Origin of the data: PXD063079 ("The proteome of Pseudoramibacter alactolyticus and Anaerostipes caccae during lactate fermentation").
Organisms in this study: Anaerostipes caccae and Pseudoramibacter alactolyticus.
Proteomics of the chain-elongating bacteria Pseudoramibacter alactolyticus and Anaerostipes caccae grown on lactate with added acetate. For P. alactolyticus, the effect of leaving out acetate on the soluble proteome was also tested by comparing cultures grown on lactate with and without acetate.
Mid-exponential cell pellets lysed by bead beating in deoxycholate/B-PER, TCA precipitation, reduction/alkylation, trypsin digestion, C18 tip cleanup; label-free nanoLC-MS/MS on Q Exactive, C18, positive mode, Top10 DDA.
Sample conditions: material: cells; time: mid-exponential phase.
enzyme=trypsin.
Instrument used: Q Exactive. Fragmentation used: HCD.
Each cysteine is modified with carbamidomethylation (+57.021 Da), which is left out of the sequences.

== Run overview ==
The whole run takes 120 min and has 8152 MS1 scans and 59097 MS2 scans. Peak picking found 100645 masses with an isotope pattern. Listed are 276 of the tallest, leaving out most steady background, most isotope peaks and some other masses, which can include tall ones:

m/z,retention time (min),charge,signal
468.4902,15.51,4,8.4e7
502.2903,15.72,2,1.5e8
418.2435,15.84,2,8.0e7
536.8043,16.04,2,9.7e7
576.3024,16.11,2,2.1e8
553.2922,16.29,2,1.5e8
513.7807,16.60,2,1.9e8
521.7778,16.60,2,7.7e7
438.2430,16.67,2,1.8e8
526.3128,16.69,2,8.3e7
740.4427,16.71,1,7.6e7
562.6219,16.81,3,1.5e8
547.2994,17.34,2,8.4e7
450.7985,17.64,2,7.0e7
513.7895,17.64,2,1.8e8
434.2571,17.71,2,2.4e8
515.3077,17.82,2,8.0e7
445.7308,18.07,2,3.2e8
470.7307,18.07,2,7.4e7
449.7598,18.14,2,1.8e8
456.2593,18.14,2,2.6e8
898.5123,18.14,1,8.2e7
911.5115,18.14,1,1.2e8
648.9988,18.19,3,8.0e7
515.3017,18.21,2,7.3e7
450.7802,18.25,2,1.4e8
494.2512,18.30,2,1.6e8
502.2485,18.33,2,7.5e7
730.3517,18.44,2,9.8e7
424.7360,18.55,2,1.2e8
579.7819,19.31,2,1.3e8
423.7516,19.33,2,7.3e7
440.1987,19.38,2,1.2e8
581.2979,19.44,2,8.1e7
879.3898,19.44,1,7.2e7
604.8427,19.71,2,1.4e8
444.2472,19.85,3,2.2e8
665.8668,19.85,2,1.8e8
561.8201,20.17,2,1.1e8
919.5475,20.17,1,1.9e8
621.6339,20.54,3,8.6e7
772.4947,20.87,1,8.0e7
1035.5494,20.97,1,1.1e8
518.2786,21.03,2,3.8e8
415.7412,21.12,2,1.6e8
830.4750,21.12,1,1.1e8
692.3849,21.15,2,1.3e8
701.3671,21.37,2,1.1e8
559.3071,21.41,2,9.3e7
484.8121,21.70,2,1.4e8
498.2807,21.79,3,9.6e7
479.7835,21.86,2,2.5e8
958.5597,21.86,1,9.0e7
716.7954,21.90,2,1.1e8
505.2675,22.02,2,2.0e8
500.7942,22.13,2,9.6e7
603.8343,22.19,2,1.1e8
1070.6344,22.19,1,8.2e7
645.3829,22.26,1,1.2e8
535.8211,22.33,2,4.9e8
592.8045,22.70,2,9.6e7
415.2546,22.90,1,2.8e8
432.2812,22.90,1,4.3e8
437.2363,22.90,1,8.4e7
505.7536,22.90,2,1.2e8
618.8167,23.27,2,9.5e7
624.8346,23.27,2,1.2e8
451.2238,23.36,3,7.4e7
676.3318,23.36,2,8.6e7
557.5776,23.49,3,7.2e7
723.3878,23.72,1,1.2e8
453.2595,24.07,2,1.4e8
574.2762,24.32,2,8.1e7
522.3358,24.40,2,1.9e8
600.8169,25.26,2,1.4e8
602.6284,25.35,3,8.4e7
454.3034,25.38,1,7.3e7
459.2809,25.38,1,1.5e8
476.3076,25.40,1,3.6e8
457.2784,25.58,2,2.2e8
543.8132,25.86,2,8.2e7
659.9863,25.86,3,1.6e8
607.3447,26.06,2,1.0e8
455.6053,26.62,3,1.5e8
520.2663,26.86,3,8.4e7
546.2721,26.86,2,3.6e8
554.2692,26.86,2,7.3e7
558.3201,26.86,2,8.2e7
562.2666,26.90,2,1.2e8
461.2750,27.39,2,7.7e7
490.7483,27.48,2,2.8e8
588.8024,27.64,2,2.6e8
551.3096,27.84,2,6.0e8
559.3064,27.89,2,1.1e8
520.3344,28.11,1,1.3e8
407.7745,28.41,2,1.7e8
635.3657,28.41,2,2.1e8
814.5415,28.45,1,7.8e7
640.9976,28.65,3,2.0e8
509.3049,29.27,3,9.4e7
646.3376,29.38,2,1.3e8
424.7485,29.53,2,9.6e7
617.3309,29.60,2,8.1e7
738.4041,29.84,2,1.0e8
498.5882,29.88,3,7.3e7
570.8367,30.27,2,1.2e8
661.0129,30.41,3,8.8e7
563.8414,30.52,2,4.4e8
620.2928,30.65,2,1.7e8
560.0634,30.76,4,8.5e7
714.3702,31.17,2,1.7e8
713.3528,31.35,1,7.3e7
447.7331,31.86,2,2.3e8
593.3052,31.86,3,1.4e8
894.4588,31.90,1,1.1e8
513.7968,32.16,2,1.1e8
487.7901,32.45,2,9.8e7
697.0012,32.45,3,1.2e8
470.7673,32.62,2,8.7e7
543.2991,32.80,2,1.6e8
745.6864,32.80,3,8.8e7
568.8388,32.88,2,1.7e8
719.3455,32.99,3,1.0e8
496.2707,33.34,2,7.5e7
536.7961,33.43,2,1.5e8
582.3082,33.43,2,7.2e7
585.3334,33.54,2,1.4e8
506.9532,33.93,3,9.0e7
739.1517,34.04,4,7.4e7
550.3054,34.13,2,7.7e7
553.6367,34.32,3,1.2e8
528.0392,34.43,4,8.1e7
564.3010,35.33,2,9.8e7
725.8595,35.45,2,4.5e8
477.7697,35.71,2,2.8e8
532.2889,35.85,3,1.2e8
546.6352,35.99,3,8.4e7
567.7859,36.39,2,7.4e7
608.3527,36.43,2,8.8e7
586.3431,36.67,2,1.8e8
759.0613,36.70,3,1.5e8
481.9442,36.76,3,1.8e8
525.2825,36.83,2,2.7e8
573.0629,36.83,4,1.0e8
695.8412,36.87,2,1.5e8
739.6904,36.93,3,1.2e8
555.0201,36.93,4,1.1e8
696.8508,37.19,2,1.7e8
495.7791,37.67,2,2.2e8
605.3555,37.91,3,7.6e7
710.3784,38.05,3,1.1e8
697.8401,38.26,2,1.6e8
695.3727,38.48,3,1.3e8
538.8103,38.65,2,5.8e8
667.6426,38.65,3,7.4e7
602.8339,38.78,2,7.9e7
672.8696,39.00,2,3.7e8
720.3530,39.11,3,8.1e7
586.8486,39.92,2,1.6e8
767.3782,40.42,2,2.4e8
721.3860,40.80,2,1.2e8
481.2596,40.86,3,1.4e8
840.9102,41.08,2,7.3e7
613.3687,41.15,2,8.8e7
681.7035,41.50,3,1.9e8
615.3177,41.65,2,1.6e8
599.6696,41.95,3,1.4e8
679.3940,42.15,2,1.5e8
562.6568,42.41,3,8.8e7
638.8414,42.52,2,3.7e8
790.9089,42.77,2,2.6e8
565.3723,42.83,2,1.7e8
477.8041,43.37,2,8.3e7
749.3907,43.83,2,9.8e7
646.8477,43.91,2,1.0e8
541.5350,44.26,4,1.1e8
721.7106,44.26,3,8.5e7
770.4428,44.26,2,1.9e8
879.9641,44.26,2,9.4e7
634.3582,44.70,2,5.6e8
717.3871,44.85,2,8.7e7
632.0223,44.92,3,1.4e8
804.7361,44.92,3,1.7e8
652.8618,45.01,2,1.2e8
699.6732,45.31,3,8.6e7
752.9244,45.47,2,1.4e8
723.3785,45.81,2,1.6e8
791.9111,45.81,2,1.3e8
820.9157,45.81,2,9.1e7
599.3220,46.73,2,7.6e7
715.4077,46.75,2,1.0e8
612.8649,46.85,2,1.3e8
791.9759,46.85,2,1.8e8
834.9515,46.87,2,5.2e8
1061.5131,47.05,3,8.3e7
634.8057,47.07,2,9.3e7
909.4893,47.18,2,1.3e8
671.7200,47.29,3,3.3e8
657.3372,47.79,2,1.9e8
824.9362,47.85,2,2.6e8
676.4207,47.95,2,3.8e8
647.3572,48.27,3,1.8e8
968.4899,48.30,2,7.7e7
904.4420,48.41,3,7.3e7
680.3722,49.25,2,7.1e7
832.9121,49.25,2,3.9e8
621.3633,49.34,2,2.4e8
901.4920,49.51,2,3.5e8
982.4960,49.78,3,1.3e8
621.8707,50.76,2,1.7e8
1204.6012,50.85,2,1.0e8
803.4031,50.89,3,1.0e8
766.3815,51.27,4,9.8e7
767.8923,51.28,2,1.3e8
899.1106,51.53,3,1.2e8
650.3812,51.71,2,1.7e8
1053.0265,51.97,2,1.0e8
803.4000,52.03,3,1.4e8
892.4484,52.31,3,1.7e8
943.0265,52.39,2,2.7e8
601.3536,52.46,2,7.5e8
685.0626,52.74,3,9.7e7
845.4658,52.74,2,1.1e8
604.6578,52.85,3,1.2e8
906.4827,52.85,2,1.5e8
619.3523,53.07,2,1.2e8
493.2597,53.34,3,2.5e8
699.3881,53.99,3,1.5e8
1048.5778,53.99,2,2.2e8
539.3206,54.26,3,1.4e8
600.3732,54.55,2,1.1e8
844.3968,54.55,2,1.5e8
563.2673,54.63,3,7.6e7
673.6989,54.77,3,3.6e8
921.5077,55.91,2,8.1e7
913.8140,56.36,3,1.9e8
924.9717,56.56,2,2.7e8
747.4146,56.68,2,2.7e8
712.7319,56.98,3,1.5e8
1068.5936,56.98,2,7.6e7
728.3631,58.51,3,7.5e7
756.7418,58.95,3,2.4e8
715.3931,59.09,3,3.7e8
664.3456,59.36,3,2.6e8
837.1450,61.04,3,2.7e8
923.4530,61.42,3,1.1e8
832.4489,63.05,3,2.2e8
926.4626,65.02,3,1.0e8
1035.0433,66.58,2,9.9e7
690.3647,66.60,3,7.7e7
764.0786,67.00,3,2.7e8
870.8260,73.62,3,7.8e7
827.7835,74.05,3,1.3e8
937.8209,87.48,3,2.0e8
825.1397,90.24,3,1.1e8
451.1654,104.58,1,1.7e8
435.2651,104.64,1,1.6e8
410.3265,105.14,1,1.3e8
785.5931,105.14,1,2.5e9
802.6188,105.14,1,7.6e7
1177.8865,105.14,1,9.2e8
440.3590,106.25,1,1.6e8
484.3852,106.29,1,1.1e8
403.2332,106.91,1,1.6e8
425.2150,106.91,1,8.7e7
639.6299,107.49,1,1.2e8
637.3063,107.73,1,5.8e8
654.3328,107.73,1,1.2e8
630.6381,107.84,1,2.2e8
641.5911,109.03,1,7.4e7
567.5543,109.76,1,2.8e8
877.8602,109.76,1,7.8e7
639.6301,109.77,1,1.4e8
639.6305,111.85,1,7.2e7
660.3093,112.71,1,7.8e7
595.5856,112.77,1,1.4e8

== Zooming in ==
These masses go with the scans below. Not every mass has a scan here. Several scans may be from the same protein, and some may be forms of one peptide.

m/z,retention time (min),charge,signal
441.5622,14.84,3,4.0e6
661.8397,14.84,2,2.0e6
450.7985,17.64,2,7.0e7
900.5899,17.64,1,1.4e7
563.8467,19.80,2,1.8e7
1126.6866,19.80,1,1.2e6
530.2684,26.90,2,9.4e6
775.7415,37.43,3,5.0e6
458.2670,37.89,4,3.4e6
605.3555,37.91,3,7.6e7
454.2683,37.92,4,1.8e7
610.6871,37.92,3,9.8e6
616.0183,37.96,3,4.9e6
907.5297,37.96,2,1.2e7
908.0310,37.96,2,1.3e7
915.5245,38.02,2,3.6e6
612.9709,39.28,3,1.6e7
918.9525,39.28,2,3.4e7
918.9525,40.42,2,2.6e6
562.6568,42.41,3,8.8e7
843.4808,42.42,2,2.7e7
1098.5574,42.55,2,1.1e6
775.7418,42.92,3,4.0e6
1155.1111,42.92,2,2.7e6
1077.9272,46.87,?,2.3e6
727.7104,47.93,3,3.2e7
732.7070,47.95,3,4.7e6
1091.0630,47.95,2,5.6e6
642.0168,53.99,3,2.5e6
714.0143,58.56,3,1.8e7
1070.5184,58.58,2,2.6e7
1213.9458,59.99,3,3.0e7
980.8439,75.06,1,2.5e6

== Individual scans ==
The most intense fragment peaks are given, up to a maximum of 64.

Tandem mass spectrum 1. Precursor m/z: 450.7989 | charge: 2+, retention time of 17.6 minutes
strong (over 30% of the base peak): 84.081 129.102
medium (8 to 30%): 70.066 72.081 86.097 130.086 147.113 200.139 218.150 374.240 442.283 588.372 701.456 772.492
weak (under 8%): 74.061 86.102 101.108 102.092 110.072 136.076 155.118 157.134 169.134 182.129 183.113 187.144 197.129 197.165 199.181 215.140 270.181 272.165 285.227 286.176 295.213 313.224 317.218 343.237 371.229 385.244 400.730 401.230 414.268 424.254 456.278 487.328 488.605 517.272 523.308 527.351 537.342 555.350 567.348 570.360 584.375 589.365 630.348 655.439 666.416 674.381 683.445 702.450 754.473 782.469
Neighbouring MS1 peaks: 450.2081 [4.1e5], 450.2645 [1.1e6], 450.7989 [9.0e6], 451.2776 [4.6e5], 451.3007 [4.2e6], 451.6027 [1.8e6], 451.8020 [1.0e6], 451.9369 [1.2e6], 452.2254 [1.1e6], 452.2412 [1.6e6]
Best candidate: KAITLGVAK
Estimated confidence: secure
Protein: Fructose-1,6-bisphosphate aldolase, class II (fba, B0MEJ1, Anaerostipes caccae)
Ion assignments:
* 72.081 = Imm-V
* 74.061 = Imm-T
* 84.081 = Imm-K-NH3
* 86.097 = Imm-L/I
* 101.108 = a1
* 129.102 = y1-H2O
* 130.086 = y1-NH3
* 147.113 = y1
* 182.129 = b2-H2O
* 183.113 = b2-NH3
* 187.144 = int. IT-CO
* 197.129 = int. IT-H2O
* 200.139 = b2
* 215.140 = int. IT
* 218.150 = y2
* 270.181 = int. LGV
* 285.227 = a3
* 286.176 = y6-NH3^2
* 295.213 = b3-H2O
* 313.224 = b3
* 317.218 = y3
* 371.229 = int. TLGV
* 374.240 = y4
* 385.244 = int. ITLG
* 414.268 = b4
* 442.283 = precursor-NH3^2
* 487.328 = y5
* 527.351 = b5
* 567.348 = b6-NH3
* 570.360 = y6-H2O
* 584.375 = b6
* 588.372 = y6
* 666.416 = b7-NH3
* 683.445 = b7
* 701.456 = y7
* 772.492 = y8

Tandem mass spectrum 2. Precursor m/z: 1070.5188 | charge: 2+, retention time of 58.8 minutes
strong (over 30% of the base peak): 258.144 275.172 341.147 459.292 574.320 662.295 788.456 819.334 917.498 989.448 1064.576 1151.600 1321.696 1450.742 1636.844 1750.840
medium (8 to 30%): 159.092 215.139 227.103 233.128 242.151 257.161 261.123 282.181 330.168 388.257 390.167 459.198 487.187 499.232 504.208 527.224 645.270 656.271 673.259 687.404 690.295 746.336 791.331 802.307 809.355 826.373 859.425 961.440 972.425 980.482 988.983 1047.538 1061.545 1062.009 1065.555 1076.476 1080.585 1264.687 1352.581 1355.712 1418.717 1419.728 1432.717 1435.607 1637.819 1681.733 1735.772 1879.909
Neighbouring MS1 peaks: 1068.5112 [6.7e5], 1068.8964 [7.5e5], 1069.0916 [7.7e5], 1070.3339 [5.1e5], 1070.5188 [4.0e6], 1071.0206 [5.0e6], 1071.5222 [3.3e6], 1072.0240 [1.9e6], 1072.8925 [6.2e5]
Best candidate: YPENWEGLSFETLDAIQK
Estimated confidence: secure
Protein: Fructose-1,6-bisphosphate aldolase, class II (fba, B0MEJ1, Anaerostipes caccae)
Ion assignments:
* 159.092 = Imm-W
* 215.139 = int. TL
* 227.103 = int. PE
* 233.128 = a2
* 242.151 = int. IQ
* 257.161 = y2-H2O
* 258.144 = y2-NH3
* 261.123 = b2
* 275.172 = y2
* 330.168 = int. TLD
* 341.147 = int. PEN
* 388.257 = y3
* 390.167 = b3
* 459.292 = y4
* 487.187 = b4-NH3
* 504.208 = b4
* 527.224 = int. PENW
* 574.320 = y5
* 656.271 = int. PENWE
* 662.295 = a5
* 673.259 = b5-NH3
* 687.404 = y6
* 690.295 = b5
* 788.456 = y7
* 802.307 = b6-NH3
* 819.334 = b6
* 917.498 = y8
* 961.440 = a8
* 972.425 = b8-NH3
* 980.482 = y17-NH3^2
* 988.983 = y17^2
* 989.448 = b8
* 1047.538 = y9-NH3
* 1062.009 = precursor-NH3^2
* 1064.576 = y9
* 1076.476 = b9
* 1151.600 = y10
* 1264.687 = y11
* 1321.696 = y12
* 1352.581 = b11
* 1432.717 = y13-H2O
* 1435.607 = b12-H2O
* 1450.742 = y13
* 1636.844 = y14
* 1681.733 = b14
* 1735.772 = b15-NH3
* 1750.840 = y15
* 1879.909 = y16

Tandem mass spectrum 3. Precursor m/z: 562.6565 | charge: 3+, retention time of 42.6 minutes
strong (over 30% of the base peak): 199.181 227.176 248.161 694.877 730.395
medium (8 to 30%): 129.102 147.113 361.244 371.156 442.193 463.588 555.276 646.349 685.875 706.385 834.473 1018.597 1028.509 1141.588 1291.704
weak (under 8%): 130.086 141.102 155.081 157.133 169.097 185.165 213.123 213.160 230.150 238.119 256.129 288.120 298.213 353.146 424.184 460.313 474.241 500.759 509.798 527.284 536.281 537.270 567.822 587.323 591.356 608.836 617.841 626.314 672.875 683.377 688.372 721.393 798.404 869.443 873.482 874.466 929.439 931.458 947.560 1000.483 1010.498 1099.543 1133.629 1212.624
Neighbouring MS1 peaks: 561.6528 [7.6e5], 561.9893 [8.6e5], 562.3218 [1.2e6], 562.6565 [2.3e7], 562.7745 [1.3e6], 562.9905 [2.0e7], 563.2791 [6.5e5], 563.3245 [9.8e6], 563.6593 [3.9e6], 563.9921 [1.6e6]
Best candidate: LLAPGTDAIKDMVITK
Estimated confidence: secure
Protein: Fructose-1,6-bisphosphate aldolase, class II (fba, B0MEJ1, Anaerostipes caccae)
Ion assignments:
* 129.102 = y1-H2O
* 130.086 = y1-NH3
* 141.102 = int. AP-CO
* 147.113 = y1
* 155.081 = int. PG
* 169.097 = int. AP
* 185.165 = int. VI-CO
* 199.181 = a2
* 213.160 = int. VI
* 227.176 = b2
* 230.150 = y2-H2O
* 238.119 = int. PGT-H2O
* 248.161 = y2
* 256.129 = int. PGT
* 288.120 = int. TDA
* 298.213 = b3
* 361.244 = y3
* 371.156 = int. PGTD
* 442.193 = int. PGTDA
* 460.313 = y4
* 463.588 = y13^3
* 474.241 = int. KDMV
* 509.798 = y9^2
* 555.276 = int. PGTDAI
* 591.356 = y5
* 608.836 = y11-H2O^2
* 617.841 = y11^2
* 646.349 = y12^2
* 685.875 = y13-H2O^2
* 688.372 = y6-H2O
* 694.877 = y13^2
* 706.385 = y6
* 721.393 = b8-H2O
* 730.395 = y14^2
* 834.473 = y7
* 947.560 = y8
* 1018.597 = y9
* 1133.629 = y10
* 1291.704 = y12

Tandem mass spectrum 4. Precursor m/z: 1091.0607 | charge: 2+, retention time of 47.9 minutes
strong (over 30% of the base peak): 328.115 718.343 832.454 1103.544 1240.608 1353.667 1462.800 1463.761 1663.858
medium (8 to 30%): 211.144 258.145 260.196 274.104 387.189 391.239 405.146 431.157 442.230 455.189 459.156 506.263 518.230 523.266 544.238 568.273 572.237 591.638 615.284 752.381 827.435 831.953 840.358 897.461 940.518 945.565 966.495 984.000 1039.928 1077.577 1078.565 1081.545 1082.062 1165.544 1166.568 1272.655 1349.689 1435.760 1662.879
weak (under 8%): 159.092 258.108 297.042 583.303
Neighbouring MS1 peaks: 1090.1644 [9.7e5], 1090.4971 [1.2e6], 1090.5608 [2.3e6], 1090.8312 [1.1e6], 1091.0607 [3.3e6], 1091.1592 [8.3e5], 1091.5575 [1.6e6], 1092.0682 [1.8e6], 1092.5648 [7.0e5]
Best candidate: LTGDMPLVLHGGTGIPDDMIK picked at isotope +1
Estimated confidence: secure
Protein: Fructose-1,6-bisphosphate aldolase, class II (fba, B0MEJ1, Anaerostipes caccae)
Ion assignments:
* 211.144 = int. PL
* 260.196 = y2
* 274.104 = int. TGD
* 328.115 = int. PDD
* 387.189 = b4
* 391.239 = y3
* 405.146 = int. TGDM
* 459.156 = int. PDDM
* 506.263 = y4
* 518.230 = b5
* 572.237 = int. PDDMI
* 615.284 = b6
* 718.343 = y6
* 827.435 = b8
* 831.953 = y16^2
* 832.454 = y16^2 13C
* 897.461 = y17^2
* 940.518 = b9
* 1077.577 = b10
* 1081.545 = precursor-H2O^2
* 1082.062 = precursor-NH3^2
* 1103.544 = y11
* 1240.608 = y12
* 1349.689 = b14
* 1353.667 = y13
* 1462.800 = b15
* 1662.879 = y16

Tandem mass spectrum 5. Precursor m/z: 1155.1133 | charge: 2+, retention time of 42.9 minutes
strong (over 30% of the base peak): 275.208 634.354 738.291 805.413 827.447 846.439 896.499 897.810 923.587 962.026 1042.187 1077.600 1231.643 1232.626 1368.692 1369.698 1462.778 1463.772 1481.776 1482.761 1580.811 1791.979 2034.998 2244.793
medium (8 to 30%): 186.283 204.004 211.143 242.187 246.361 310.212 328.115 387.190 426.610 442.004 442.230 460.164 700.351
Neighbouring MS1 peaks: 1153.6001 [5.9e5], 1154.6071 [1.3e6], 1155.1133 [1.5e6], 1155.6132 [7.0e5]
Best candidate: LTGDMPLVLHGGTGIPDDMIKK picked at isotope +1
Estimated confidence: probable
Protein: Fructose-1,6-bisphosphate aldolase, class II (fba, B0MEJ1, Anaerostipes caccae)
Ion assignments:
* 275.208 = y2
* 310.212 = int. PLV
* 328.115 = int. PDD
* 387.190 = b4
* 634.354 = y5
* 827.447 = b8
* 846.439 = y7
* 1231.643 = y12
* 1368.692 = y13
* 1369.698 = y13 13C
* 1462.778 = b15
* 1463.772 = y14-H2O
* 1481.776 = y14

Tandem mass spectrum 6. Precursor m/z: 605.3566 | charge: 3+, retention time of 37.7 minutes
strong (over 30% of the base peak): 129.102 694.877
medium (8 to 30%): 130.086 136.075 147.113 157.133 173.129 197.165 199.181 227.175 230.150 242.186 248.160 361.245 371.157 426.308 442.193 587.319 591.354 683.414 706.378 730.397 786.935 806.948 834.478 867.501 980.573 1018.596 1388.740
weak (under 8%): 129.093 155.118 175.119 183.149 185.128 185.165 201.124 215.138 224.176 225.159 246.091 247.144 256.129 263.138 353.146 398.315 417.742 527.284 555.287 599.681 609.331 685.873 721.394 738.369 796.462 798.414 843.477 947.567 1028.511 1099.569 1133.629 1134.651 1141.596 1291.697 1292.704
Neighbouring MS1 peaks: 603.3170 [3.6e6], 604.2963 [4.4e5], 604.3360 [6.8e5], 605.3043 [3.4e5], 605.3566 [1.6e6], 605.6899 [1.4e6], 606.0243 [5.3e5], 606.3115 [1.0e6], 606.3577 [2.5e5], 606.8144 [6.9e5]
Compared with scan 3, this peptide measures about 128.10 Da heavier. Recurring here: scan 3's y6, y7, y8, y9, y10, y12, y13^2 and y14^2. Shifted by that mass: scan 3's b3 to 426.308 (b4 here).
Best candidate: KLLAPGTDAIKDMVITK
Estimated confidence: secure
Protein: Fructose-1,6-bisphosphate aldolase, class II (fba, B0MEJ1, Anaerostipes caccae)
Ion assignments:
* 129.102 = y1-H2O
* 130.086 = y1-NH3
* 147.113 = y1
* 157.133 = int. LA-CO
* 185.128 = int. LA
* 199.181 = int. LL-CO
* 215.138 = int. IT
* 224.176 = b2-H2O
* 225.159 = b2-NH3
* 227.175 = int. LL
* 230.150 = y2-H2O
* 242.186 = b2
* 248.160 = y2
* 256.129 = int. PGT
* 361.245 = y3
* 371.157 = int. PGTD
* 398.315 = a4
* 417.742 = y7^2
* 426.308 = b4
* 442.193 = int. PGTDA
* 591.354 = y5
* 599.681 = precursor-NH3^3
* 609.331 = y11-NH3^2
* 685.873 = y13-H2O^2
* 694.877 = y13^2
* 706.378 = y6
* 721.394 = y14-H2O^2
* 730.397 = y14^2
* 786.935 = y15^2
* 796.462 = b8
* 834.478 = y7
* 843.477 = y16^2
* 867.501 = b9
* 947.567 = y8
* 980.573 = b10
* 1018.596 = y9
* 1133.629 = y10
* 1291.697 = y12
* 1292.704 = y12 13C
* 1388.740 = y13

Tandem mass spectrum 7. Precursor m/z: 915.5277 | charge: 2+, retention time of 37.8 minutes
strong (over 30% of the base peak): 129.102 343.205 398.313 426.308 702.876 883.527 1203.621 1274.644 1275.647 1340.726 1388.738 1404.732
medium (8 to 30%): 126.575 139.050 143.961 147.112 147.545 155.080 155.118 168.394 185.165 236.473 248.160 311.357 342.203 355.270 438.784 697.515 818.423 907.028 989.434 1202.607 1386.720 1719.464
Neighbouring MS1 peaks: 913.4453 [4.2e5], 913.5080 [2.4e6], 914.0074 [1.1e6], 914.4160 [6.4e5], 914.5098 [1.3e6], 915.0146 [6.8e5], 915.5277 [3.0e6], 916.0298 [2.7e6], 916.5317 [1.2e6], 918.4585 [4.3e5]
Compared with scan 6, this peptide measures about 15.99 Da heavier. Recurring here: that scan's b4, y1 and y2. Shifted by that mass, divided by the ion's charge: scan 6's y13 to 1404.732, y13^2 to 702.876.
Best candidate: KLLAPGTDAIKDM(ox)VITK
Estimated confidence: probable
Protein: Fructose-1,6-bisphosphate aldolase, class II (fba, B0MEJ1, Anaerostipes caccae)
Ion assignments:
* 129.102 = y1-H2O
* 147.112 = y1
* 248.160 = y2
* 355.270 = b3
* 398.313 = a4
* 426.308 = b4
* 702.876 = y13^2
* 883.527 = precursor-CH4SO^2
* 1386.720 = y13-H2O
* 1404.732 = y13

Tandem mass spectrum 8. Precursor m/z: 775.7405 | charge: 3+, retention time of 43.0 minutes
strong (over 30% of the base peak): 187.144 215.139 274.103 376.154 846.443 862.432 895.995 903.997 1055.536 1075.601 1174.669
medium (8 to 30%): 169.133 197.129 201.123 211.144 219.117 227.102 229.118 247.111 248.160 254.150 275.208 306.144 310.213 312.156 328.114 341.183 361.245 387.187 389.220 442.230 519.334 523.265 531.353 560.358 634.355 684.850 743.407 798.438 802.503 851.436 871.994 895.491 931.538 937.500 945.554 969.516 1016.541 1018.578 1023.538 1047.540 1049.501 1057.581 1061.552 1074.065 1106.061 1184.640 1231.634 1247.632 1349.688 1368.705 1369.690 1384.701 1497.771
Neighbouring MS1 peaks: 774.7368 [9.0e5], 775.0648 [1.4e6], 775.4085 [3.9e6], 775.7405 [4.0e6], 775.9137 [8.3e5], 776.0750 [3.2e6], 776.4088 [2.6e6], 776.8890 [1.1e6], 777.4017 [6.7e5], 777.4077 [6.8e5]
Best candidate: LTGDM(ox)PLVLHGGTGIPDDMIKK picked at isotope +1
Estimated confidence: probable
Also possible: LTGDMP(ox)LVLHGGTGIPDDMIKK picked at isotope +1 [outside chance]
Same sequence; the site is what is uncertain.
Protein: Fructose-1,6-bisphosphate aldolase, class II (fba, B0MEJ1, Anaerostipes caccae)
Ion assignments (first sequence):
* 187.144 = a2
* 197.129 = b2-H2O
* 215.139 = b2
* 254.150 = b3-H2O
* 274.103 = int. TGD
* 275.208 = y2
* 310.213 = int. PLV
* 328.114 = int. PDD
* 387.187 = b4
* 519.334 = y4
* 560.358 = int. PLVLH
* 634.355 = y5
* 684.850 = y13^2
* 846.443 = y7
* 895.995 = y17^2
* 969.516 = y18^2
* 1016.541 = y9
* 1023.538 = y20-CH4SO^2
* 1055.536 = y20^2
* 1074.065 = y21-CH4SO^2
* 1106.061 = y21^2
* 1231.634 = y12
* 1368.705 = y13

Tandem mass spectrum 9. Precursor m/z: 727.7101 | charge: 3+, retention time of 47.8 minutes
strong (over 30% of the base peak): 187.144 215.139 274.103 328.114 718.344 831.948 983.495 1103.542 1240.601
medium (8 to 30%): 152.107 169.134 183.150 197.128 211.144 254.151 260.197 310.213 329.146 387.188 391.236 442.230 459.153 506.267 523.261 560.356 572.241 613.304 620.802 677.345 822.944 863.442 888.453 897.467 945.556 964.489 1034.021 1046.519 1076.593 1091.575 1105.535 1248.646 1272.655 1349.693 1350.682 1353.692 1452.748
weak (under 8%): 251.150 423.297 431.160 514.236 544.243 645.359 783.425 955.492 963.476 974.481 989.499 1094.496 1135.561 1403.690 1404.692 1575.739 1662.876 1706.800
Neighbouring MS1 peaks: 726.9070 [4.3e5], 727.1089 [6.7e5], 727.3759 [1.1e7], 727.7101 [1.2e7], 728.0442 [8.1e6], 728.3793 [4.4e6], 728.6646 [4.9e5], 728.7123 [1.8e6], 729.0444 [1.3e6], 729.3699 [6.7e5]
Best candidate: LTGDMPLVLHGGTGIPDDMIK picked at isotope +1
Estimated confidence: secure
Protein: Fructose-1,6-bisphosphate aldolase, class II (fba, B0MEJ1, Anaerostipes caccae)
Ion assignments:
* 183.150 = int. PL-CO
* 187.144 = a2
* 197.128 = b2-H2O
* 211.144 = int. PL
* 215.139 = b2
* 251.150 = int. LH
* 254.151 = b3-H2O
* 260.197 = y2
* 274.103 = int. TGD
* 310.213 = int. PLV
* 328.114 = int. PDD
* 387.188 = b4
* 391.236 = y3
* 423.297 = int. PLVL
* 459.153 = int. PDDM
* 506.267 = y4
* 560.356 = int. PLVLH
* 572.241 = int. PDDMI
* 620.802 = y12^2
* 677.345 = y13^2
* 718.344 = y6
* 783.425 = y15^2
* 822.944 = y16-H2O^2
* 831.948 = y16^2
* 888.453 = y8
* 897.467 = y17^2
* 974.481 = y19-H2O^2
* 983.495 = y19^2
* 989.499 = y9
* 1034.021 = y20^2
* 1046.519 = y10
* 1103.542 = y11
* 1240.601 = y12
* 1349.693 = b14
* 1353.692 = y13
* 1452.748 = y14
* 1662.876 = y16

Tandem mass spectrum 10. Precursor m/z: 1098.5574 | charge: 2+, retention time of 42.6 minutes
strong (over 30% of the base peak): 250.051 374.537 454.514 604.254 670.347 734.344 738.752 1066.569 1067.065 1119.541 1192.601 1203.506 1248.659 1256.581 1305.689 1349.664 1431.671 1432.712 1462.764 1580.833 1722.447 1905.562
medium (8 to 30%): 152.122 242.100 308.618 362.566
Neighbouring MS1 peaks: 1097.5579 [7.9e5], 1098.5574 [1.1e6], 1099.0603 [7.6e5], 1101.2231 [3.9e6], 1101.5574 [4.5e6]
Best candidate: LTGDMPLVLHGGTGIPDDM(ox)IK
Estimated confidence: uncertain
Protein: Fructose-1,6-bisphosphate aldolase, class II (fba, B0MEJ1, Anaerostipes caccae), if the peptide is right
Ion assignments:
* 734.344 = y6
* 1119.541 = y11
* 1256.581 = y12
* 1349.664 = b14
* 1462.764 = b15

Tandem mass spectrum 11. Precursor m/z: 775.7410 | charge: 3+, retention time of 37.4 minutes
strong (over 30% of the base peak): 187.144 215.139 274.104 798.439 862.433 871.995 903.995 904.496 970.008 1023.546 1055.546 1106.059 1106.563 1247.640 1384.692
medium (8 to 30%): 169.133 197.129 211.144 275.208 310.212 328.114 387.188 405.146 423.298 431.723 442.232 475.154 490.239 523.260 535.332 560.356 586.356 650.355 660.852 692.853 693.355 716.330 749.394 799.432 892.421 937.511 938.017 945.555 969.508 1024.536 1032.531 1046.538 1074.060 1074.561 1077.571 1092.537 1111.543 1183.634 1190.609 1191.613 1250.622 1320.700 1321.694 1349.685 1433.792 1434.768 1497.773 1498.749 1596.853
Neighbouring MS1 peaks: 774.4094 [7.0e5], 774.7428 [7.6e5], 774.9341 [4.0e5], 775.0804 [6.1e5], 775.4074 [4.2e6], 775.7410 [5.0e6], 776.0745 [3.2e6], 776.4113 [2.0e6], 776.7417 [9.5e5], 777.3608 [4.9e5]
Best candidate: LTGDMPLVLHGGTGIPDDM(ox)IKK picked at isotope +1
Estimated confidence: secure
Protein: Fructose-1,6-bisphosphate aldolase, class II (fba, B0MEJ1, Anaerostipes caccae)
Ion assignments:
* 187.144 = a2
* 197.129 = b2-H2O
* 211.144 = int. PL
* 215.139 = b2
* 274.104 = int. TGD
* 275.208 = y2
* 310.212 = int. PLV
* 328.114 = int. PDD
* 387.188 = b4
* 405.146 = int. TGDM
* 423.298 = int. PLVL
* 431.723 = y7^2
* 535.332 = y4
* 560.356 = int. PLVLH
* 586.356 = y5-CH4SO
* 650.355 = y5
* 660.852 = y13-CH4SO^2
* 692.853 = y13^2
* 693.355 = y13^2 13C
* 716.330 = int. PDDM(ox)IK
* 749.394 = y14^2
* 798.439 = y7-CH4SO
* 862.433 = y7
* 871.995 = y17-CH4SO^2
* 903.995 = y17^2
* 904.496 = y17^2 13C
* 937.511 = y18-CH4SO^2
* 938.017 = y18-CH4SO^2 13C
* 969.508 = y18^2
* 970.008 = y18^2 13C
* 1032.531 = y9
* 1046.538 = y20-H2O^2
* 1055.546 = y20^2
* 1074.060 = y21-CH4SO^2
* 1074.561 = y21-CH4SO^2 13C
* 1077.571 = b10
* 1106.059 = y21^2
* 1106.563 = y21^2 13C
* 1183.634 = y12-CH4SO
* 1190.609 = y11
* 1191.613 = b12
* 1247.640 = y12
* 1320.700 = y13-CH4SO
* 1321.694 = a14
* 1349.685 = b14
* 1384.692 = y13
* 1497.773 = y14
* 1596.853 = y15

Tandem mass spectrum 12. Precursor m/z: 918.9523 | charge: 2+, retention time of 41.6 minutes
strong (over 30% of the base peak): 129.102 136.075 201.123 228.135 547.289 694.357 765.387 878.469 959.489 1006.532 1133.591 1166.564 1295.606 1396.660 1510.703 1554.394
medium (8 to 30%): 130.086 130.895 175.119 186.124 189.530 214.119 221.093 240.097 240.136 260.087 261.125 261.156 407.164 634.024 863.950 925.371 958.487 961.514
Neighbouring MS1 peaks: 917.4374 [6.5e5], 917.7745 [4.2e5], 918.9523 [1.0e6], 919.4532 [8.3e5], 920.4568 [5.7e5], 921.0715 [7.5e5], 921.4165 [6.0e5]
Best candidate: INVNTECQIAFAEATR
Estimated confidence: secure
Protein: Fructose-1,6-bisphosphate aldolase, class II (fba, B0MEJ1, Anaerostipes caccae)
Ion assignments:
* 175.119 = y1
* 186.124 = int. NV-CO
* 214.119 = int. NV
* 228.135 = b2
* 547.289 = y5
* 694.357 = y6
* 765.387 = y7
* 878.469 = y8
* 1006.532 = y9
* 1166.564 = y10
* 1295.606 = y11
* 1396.660 = y12
* 1510.703 = y13

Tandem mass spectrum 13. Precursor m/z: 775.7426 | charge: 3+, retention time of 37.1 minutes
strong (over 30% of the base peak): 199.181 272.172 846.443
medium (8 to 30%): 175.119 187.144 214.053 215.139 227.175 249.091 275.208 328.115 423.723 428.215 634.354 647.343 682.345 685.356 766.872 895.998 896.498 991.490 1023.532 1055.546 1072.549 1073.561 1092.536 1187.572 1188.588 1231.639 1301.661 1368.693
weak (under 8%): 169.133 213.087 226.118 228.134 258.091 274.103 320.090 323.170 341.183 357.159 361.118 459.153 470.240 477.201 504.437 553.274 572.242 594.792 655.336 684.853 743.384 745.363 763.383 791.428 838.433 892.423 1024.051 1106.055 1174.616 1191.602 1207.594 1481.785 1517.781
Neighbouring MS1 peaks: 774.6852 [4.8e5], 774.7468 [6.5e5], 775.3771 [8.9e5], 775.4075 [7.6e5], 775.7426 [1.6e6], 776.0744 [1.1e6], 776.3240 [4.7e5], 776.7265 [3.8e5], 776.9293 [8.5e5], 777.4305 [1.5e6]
Best candidate: LTGDM(ox)PLVLHGGTGIPDDMIKK picked at isotope +1
Estimated confidence: secure
Protein: Fructose-1,6-bisphosphate aldolase, class II (fba, B0MEJ1, Anaerostipes caccae)
Ion assignments:
* 187.144 = a2
* 215.139 = b2
* 274.103 = int. TGD
* 275.208 = y2
* 320.090 = int. GDM(ox)
* 328.115 = int. PDD
* 423.723 = y7^2
* 459.153 = int. PDDM
* 572.242 = int. PDDMI
* 634.354 = y5
* 684.853 = y13^2
* 685.356 = y13^2 13C
* 846.443 = y7
* 895.998 = y17^2
* 896.498 = y17^2 13C
* 1055.546 = y20^2
* 1106.055 = y21^2
* 1174.616 = y11
* 1231.639 = y12
* 1368.693 = y13
* 1481.785 = y14

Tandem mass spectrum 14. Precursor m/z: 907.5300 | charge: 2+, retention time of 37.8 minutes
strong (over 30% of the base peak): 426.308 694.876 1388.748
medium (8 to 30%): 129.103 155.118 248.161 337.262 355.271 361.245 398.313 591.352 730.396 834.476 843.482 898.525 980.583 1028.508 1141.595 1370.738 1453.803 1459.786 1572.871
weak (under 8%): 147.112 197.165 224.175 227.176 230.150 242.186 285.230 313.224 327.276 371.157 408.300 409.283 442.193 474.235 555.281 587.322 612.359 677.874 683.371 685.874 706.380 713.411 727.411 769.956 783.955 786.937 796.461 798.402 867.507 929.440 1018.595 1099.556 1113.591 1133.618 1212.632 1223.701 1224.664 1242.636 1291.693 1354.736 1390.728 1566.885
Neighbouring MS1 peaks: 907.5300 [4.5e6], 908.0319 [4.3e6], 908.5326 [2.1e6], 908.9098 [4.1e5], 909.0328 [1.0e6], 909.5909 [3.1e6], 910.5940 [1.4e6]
Same neutral mass as scan 6, in a different charge state and at about the same time. The peaks in common include that scan's y9, y10, y12, y13, y13^2, y14^2, y15^2 and y16^2.
Best candidate: KLLAPGTDAIKDMVITK
Estimated confidence: secure
Protein: Fructose-1,6-bisphosphate aldolase, class II (fba, B0MEJ1, Anaerostipes caccae)
Ion assignments:
* 129.103 = y1-H2O
* 147.112 = y1
* 224.175 = b2-H2O
* 227.176 = int. LL
* 230.150 = y2-H2O
* 242.186 = b2
* 248.161 = y2
* 313.224 = int. AIK
* 327.276 = a3
* 337.262 = b3-H2O
* 355.271 = b3
* 361.245 = y3
* 371.157 = int. PGTD
* 398.313 = a4
* 408.300 = b4-H2O
* 409.283 = b4-NH3
* 426.308 = b4
* 442.193 = int. PGTDA
* 474.235 = int. KDMV
* 555.281 = int. PGTDAI
* 591.352 = y5
* 612.359 = b12^2
* 677.874 = b13^2
* 685.874 = y13-H2O^2
* 694.876 = y13^2
* 706.380 = y6
* 727.411 = b14^2
* 730.396 = y14^2
* 783.955 = b15^2
* 786.937 = y15^2
* 796.461 = b8
* 834.476 = y7
* 843.482 = y16^2
* 898.525 = precursor-H2O^2
* 980.583 = b10
* 1018.595 = y9
* 1133.618 = y10
* 1223.701 = b12
* 1291.693 = y12
* 1354.736 = b13
* 1370.738 = y13-H2O
* 1388.748 = y13
* 1453.803 = b14
* 1459.786 = y14
* 1566.885 = b15
* 1572.871 = y15

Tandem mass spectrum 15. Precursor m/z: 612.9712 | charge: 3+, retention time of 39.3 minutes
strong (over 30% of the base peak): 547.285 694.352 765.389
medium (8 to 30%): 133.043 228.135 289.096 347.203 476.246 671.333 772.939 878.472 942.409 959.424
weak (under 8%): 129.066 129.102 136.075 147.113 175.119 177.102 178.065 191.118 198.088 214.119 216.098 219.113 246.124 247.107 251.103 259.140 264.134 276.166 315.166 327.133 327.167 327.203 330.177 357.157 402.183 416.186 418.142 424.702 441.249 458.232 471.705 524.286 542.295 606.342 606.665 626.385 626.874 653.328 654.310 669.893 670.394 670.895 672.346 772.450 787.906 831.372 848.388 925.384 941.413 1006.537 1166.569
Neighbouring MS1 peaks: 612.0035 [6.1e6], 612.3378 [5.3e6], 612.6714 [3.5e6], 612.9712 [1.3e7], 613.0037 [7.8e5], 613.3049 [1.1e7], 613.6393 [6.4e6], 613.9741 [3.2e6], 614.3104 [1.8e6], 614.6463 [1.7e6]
Same neutral mass as scan 12, at another charge, but 2 min earlier. Shared peaks include scan 12's b2, y1, y5, y6, y7, y8, y9 and y10.
Best candidate: INVNTECQIAFAEATR
Estimated confidence: secure
Protein: Fructose-1,6-bisphosphate aldolase, class II (fba, B0MEJ1, Anaerostipes caccae)
Ion assignments:
* 133.043 = Imm-C(cam)
* 175.119 = y1
* 191.118 = int. AF-CO
* 198.088 = int. NT-H2O
* 214.119 = int. NV
* 216.098 = int. NT
* 219.113 = int. AF
* 228.135 = b2
* 259.140 = y2-NH3
* 276.166 = y2
* 289.096 = int. CQ
* 315.166 = int. VNT
* 327.203 = b3
* 330.177 = y3-NH3
* 347.203 = y3
* 402.183 = int. CQI
* 418.142 = int. ECQ
* 441.249 = b4
* 458.232 = y4-H2O
* 476.246 = y4
* 524.286 = b5-H2O
* 542.295 = b5
* 547.285 = y5
* 653.328 = b6-H2O
* 654.310 = b6-NH3
* 671.333 = b6
* 694.352 = y6
* 765.389 = y7
* 831.372 = b7
* 878.472 = y8
* 941.413 = b8-H2O
* 942.409 = b8-NH3
* 959.424 = b8
* 1006.537 = y9
* 1166.569 = y10

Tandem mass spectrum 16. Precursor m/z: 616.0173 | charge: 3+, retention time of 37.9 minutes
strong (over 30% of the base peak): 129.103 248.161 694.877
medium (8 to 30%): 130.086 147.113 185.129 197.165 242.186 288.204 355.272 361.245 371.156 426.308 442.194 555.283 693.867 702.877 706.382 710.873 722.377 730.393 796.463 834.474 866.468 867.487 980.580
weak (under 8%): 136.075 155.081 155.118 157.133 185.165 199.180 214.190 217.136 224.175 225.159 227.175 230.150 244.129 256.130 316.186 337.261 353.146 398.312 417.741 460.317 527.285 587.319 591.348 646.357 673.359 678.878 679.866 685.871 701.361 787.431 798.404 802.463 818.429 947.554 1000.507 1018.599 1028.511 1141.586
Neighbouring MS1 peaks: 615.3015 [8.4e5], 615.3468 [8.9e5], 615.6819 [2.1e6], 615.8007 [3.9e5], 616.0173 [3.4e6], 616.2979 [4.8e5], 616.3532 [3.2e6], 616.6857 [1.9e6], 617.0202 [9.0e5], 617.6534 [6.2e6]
Best candidate: unidentified

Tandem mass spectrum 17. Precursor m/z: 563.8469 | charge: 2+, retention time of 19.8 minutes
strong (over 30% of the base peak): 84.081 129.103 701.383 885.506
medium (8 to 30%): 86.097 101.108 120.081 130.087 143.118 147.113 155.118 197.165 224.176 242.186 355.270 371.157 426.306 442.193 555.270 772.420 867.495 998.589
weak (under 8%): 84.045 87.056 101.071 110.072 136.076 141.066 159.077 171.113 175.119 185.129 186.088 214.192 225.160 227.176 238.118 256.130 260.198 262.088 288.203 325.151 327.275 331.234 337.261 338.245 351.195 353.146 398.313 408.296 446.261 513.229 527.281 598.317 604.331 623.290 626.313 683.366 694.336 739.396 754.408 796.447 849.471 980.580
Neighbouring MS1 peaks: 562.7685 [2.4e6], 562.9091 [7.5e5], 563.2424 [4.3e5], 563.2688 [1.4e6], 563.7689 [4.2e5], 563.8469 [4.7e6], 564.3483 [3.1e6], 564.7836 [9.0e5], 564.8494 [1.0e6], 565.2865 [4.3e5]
Compared with scan 14, the neutral mass is about 687.37 Da lighter. Recurring here: that scan's b2, b3, b4, b10 and y1. Moved by the same mass, divided by the ion's charge: scan 14's y9 to 331.234 (y3 here), y10 to 446.261 (y4 here), y12 to 604.331 (y6 here), y13 to 701.383 (y7 here), y13^2 to 351.195 (y7^2 here).
Best candidate: KLLAPGTDAIK
Estimated confidence: secure
Protein: Fructose-1,6-bisphosphate aldolase, class II (fba, B0MEJ1, Anaerostipes caccae)
Ion assignments:
* 84.081 = Imm-K-NH3
* 86.097 = Imm-L/I
* 101.108 = a1
* 129.103 = y1-H2O
* 130.087 = y1-NH3
* 141.066 = int. GT-H2O
* 147.113 = y1
* 159.077 = int. GT
* 185.129 = int. LA
* 214.192 = a2
* 224.176 = b2-H2O
* 225.160 = b2-NH3
* 227.176 = int. LL
* 238.118 = int. PGT-H2O
* 242.186 = b2
* 256.130 = int. PGT
* 260.198 = y2
* 327.275 = a3
* 331.234 = y3
* 337.261 = b3-H2O
* 338.245 = b3-NH3
* 351.195 = y7^2
* 355.270 = b3
* 371.157 = int. PGTD
* 398.313 = a4
* 408.296 = b4-H2O
* 426.306 = b4
* 442.193 = int. PGTDA
* 446.261 = y4
* 604.331 = y6
* 683.366 = y7-H2O
* 701.383 = y7
* 754.408 = y8-H2O
* 772.420 = y8
* 867.495 = b9
* 885.506 = y9
* 980.580 = b10
* 998.589 = y10

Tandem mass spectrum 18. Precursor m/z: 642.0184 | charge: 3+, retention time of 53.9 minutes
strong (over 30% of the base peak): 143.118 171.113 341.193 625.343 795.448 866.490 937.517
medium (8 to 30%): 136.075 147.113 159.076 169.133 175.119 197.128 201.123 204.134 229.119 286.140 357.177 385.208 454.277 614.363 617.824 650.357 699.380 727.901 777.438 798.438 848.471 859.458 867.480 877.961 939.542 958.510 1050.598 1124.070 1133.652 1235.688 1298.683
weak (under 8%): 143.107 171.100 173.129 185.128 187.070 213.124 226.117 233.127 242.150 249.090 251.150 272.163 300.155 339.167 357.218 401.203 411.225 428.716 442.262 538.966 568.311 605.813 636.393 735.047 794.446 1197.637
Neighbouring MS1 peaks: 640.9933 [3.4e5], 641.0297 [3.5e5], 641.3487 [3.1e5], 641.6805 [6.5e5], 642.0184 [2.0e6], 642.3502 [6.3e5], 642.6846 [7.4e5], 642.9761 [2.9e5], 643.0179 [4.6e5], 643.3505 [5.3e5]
Best candidate: AVADLGVTM(ox)LAAGIGNIHGK
Estimated confidence: secure
Protein: Fructose-1,6-bisphosphate aldolase, class II (fba, B0MEJ1, Anaerostipes caccae)
Ion assignments:
* 143.118 = a2
* 147.113 = y1
* 159.076 = int. AD-CO
* 171.100 = y3^2
* 171.113 = b2
* 173.129 = int. VT-CO
* 185.128 = int. LA
* 187.070 = int. AD
* 201.123 = int. VT
* 204.134 = y2
* 229.119 = int. DL
* 242.150 = b3
* 249.090 = int. TM(ox)
* 251.150 = int. IH
* 286.140 = int. VAD
* 300.155 = int. ADL
* 339.167 = b4-H2O
* 341.193 = y3
* 357.177 = b4
* 385.208 = int. DLGV
* 454.277 = y4
* 568.311 = y5
* 625.343 = y6
* 699.380 = y14^2
* 727.901 = y15^2
* 795.448 = y8
* 866.490 = y9
* 937.517 = y10
* 1050.598 = y11
* 1197.637 = y12
* 1298.683 = y13

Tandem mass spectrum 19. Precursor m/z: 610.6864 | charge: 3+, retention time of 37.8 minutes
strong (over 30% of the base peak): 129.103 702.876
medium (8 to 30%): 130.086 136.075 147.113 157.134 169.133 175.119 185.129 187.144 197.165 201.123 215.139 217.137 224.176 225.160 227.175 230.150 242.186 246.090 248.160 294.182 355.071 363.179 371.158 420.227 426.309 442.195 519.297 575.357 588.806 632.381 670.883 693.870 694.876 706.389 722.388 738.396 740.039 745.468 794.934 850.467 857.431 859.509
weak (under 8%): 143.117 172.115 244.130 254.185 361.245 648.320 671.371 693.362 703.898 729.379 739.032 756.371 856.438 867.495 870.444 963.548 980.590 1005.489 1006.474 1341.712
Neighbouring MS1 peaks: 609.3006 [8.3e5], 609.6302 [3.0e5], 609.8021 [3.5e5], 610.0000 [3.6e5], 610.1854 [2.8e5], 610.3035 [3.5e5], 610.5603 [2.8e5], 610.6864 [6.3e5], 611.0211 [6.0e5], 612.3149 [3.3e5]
The same neutral mass as scan 7, in a different charge state and at about the same time. Shared peaks include scan 7's b4, y1, y2 and y13^2.
Best candidate: KLLAPGTDAIKDM(ox)VITK
Estimated confidence: secure
Protein: Fructose-1,6-bisphosphate aldolase, class II (fba, B0MEJ1, Anaerostipes caccae)
Ion assignments:
* 129.103 = y1-H2O
* 130.086 = y1-NH3
* 147.113 = y1
* 169.133 = b3-H2O^2
* 224.176 = b2-H2O
* 225.160 = b2-NH3
* 230.150 = y2-H2O
* 242.186 = b2
* 248.160 = y2
* 361.245 = y3
* 371.158 = int. PGTD
* 426.309 = b4
* 442.195 = int. PGTDA
* 693.870 = y13-H2O^2
* 702.876 = y13^2
* 706.389 = y14-CH4SO^2
* 738.396 = y14^2
* 794.934 = y15^2
* 850.467 = y7
* 867.495 = b9
* 963.548 = y8

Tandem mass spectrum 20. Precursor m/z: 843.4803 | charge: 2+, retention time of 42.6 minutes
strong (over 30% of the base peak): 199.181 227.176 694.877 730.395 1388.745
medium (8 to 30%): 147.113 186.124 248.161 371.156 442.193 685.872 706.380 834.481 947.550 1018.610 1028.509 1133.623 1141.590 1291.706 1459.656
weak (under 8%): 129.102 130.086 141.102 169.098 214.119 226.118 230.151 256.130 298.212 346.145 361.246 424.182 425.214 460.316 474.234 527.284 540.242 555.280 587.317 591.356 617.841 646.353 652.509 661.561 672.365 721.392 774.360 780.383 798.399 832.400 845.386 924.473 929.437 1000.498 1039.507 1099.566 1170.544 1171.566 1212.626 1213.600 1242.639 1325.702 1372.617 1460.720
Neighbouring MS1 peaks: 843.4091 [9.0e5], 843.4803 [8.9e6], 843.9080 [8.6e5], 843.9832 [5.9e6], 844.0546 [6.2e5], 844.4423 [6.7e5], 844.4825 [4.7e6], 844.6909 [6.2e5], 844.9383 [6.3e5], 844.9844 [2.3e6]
The same neutral mass as scan 3, at another charge and at about the same time. The peaks in common include that scan's y8, y9, y10, y11^2, y12, y12^2, y13^2 and y14^2.
Best candidate: LLAPGTDAIKDMVITK
Estimated confidence: secure
Protein: Fructose-1,6-bisphosphate aldolase, class II (fba, B0MEJ1, Anaerostipes caccae)
Ion assignments:
* 129.102 = y1-H2O
* 130.086 = y1-NH3
* 141.102 = int. AP-CO
* 147.113 = y1
* 169.098 = int. AP
* 199.181 = a2
* 226.118 = int. APG
* 227.176 = b2
* 230.151 = y2-H2O
* 248.161 = y2
* 256.130 = int. PGT
* 298.212 = b3
* 346.145 = int. DMV
* 361.246 = y3
* 371.156 = int. PGTD
* 442.193 = int. PGTDA
* 460.316 = y4
* 555.280 = int. PGTDAI
* 591.356 = y5
* 617.841 = y11^2
* 646.353 = y12^2
* 685.872 = y13-H2O^2
* 694.877 = y13^2
* 706.380 = y6
* 721.392 = b8-H2O
* 730.395 = y14^2
* 834.481 = y7
* 947.550 = y8
* 1018.610 = y9
* 1133.623 = y10
* 1291.706 = y12
* 1325.702 = b13
* 1388.745 = y13
Probably mixed in: LISSDMDGTLLDSYR, 2+, precursor 843.40. Ions: y3 425.214, y4 540.242, y8 924.473, y9 1039.507, y10 1170.544

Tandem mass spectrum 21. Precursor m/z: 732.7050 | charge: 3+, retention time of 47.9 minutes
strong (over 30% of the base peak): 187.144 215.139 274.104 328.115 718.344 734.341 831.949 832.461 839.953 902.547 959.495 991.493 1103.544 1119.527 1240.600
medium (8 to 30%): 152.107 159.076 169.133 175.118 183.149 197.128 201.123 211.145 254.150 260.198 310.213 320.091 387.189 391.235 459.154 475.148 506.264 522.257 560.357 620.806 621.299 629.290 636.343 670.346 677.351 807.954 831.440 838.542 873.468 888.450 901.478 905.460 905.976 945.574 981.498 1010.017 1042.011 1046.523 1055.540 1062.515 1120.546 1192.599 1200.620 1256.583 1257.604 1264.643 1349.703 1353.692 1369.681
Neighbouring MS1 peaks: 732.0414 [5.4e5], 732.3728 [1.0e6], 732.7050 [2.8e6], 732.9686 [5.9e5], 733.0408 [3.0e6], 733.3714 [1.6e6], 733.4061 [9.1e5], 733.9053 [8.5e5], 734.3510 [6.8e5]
Best candidate: LTGDM(ox)PLVLHGGTGIPDDMIK
Estimated confidence: secure
Protein: Fructose-1,6-bisphosphate aldolase, class II (fba, B0MEJ1, Anaerostipes caccae)
Ion assignments:
* 159.076 = int. TG
* 183.149 = int. PL-CO
* 187.144 = a2
* 197.128 = b2-H2O
* 211.145 = int. PL
* 215.139 = b2
* 254.150 = b3-H2O
* 260.198 = y2
* 274.104 = int. TGD
* 310.213 = int. PLV
* 320.091 = int. GDM(ox)
* 328.115 = int. PDD
* 387.189 = b4
* 391.235 = y3
* 459.154 = int. PDDM
* 506.264 = y4
* 560.357 = int. PLVLH
* 620.806 = y12^2
* 621.299 = y5
* 677.351 = y13^2
* 718.344 = y6
* 831.440 = y7
* 831.949 = y16^2
* 873.468 = y17-CH4SO^2
* 888.450 = y8
* 905.460 = y17^2
* 959.495 = y19-CH4SO^2
* 991.493 = y19^2
* 1010.017 = y20-CH4SO^2
* 1042.011 = y20^2
* 1046.523 = y10
* 1103.544 = y11
* 1240.600 = y12
* 1353.692 = y13

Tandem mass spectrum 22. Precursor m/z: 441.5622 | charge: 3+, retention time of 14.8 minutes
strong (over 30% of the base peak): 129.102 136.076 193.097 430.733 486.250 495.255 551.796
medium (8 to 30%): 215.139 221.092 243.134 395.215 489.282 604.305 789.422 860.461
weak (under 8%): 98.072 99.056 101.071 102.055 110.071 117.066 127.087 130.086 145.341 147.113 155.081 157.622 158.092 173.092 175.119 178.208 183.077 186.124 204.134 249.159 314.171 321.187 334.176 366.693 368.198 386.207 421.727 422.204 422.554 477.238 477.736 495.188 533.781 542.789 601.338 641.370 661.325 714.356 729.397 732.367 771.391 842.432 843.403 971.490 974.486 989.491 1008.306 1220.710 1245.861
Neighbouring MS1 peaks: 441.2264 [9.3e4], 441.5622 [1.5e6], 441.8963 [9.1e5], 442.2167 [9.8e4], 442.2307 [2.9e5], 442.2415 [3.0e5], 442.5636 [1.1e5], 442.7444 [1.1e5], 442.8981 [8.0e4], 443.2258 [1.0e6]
Best candidate: GYIEAGKDREGK
Estimated confidence: secure
Protein: Fructose-1,6-bisphosphate aldolase, class II (fba, B0MEJ1, Anaerostipes caccae)
Ion assignments:
* 102.055 = Imm-E
* 129.102 = y1-H2O
* 130.086 = y1-NH3
* 136.076 = Imm-Y
* 147.113 = y1
* 186.124 = y2-H2O
* 193.097 = a2
* 204.134 = y2
* 215.139 = int. IE-CO
* 221.092 = b2
* 243.134 = int. IE
* 314.171 = int. IEA
* 334.176 = b3
* 368.198 = y10^3
* 386.207 = y7-H2O^2
* 395.215 = y7^2
* 421.727 = y8-H2O^2
* 422.554 = y11^3
* 430.733 = y8^2
* 477.238 = int. YIEA
* 486.250 = y9-H2O^2
* 489.282 = y4
* 495.255 = y9^2
* 542.789 = y10-H2O^2
* 551.796 = y10^2
* 604.305 = y5
* 789.422 = y7
* 860.461 = y8
* 971.490 = y9-H2O

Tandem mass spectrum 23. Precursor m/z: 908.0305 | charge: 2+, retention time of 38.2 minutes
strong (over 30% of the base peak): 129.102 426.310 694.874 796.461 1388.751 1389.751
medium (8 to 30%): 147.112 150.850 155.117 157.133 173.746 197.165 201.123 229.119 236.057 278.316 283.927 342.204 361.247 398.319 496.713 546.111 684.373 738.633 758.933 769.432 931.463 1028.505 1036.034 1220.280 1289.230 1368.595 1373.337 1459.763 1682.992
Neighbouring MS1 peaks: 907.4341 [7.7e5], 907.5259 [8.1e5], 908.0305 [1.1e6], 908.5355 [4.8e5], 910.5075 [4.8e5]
Best candidate: KLLAPGTDAIKDMVITK picked at isotope +1
Estimated confidence: probable
Protein: Fructose-1,6-bisphosphate aldolase, class II (fba, B0MEJ1, Anaerostipes caccae)
Ion assignments:
* 129.102 = y1-H2O
* 147.112 = y1
* 361.247 = y3
* 426.310 = b4
* 694.874 = y13^2
* 796.461 = b8
* 1388.751 = y13
* 1389.751 = y13 13C

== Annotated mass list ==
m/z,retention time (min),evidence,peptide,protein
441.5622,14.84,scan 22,GYIEAGKDREGK,fba
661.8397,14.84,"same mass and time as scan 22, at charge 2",GYIEAGKDREGK,fba
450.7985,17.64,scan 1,KAITLGVAK,fba
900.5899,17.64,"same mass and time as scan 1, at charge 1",KAITLGVAK,fba
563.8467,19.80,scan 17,KLLAPGTDAIK,fba
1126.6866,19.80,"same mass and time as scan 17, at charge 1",KLLAPGTDAIK,fba
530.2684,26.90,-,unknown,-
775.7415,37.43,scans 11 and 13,LTGDMPLVLHGGTGIPDDM(ox)IKK picked at isotope +1,fba
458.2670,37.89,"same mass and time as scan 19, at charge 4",KLLAPGTDAIKDM(ox)VITK,fba
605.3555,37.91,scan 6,KLLAPGTDAIKDMVITK,fba
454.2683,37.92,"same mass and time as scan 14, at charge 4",KLLAPGTDAIKDMVITK,fba
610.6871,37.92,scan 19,KLLAPGTDAIKDM(ox)VITK,fba
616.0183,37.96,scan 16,unknown,-
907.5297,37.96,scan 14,KLLAPGTDAIKDMVITK,fba
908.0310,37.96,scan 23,KLLAPGTDAIKDMVITK picked at isotope +1,fba
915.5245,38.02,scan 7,KLLAPGTDAIKDM(ox)VITK,fba
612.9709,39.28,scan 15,INVNTECQIAFAEATR,fba
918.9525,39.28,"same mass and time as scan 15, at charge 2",INVNTECQIAFAEATR,fba
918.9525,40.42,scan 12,INVNTECQIAFAEATR,fba
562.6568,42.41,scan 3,LLAPGTDAIKDMVITK,fba
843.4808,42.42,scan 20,LLAPGTDAIKDMVITK,fba
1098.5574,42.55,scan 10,LTGDMPLVLHGGTGIPDDM(ox)IK (uncertain),"fba, if the peptide is right"
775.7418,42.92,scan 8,LTGDM(ox)PLVLHGGTGIPDDMIKK picked at isotope +1 (site uncertain),fba
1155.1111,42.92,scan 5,LTGDMPLVLHGGTGIPDDMIKK picked at isotope +1,fba
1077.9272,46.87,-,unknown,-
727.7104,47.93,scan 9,LTGDMPLVLHGGTGIPDDMIK picked at isotope +1,fba
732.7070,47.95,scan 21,LTGDM(ox)PLVLHGGTGIPDDMIK,fba
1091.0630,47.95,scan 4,LTGDMPLVLHGGTGIPDDMIK picked at isotope +1,fba
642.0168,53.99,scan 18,AVADLGVTM(ox)LAAGIGNIHGK,fba
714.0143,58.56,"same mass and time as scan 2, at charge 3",YPENWEGLSFETLDAIQK,fba
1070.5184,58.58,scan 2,YPENWEGLSFETLDAIQK,fba
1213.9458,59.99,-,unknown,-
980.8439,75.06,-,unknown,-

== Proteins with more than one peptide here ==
- Scans 1, 2, 3, 4, 5, 6, 7, 8, 9, 11, 12, 13, 14, 15, 17, 18, 19, 20, 21, 22 and 23: 10 peptides of Fructose-1,6-bisphosphate aldolase, class II (fba, B0MEJ1, Anaerostipes caccae). These scans cover residues 160-255 and 261-277 of its 289 residues. Scan 10 may belong here too.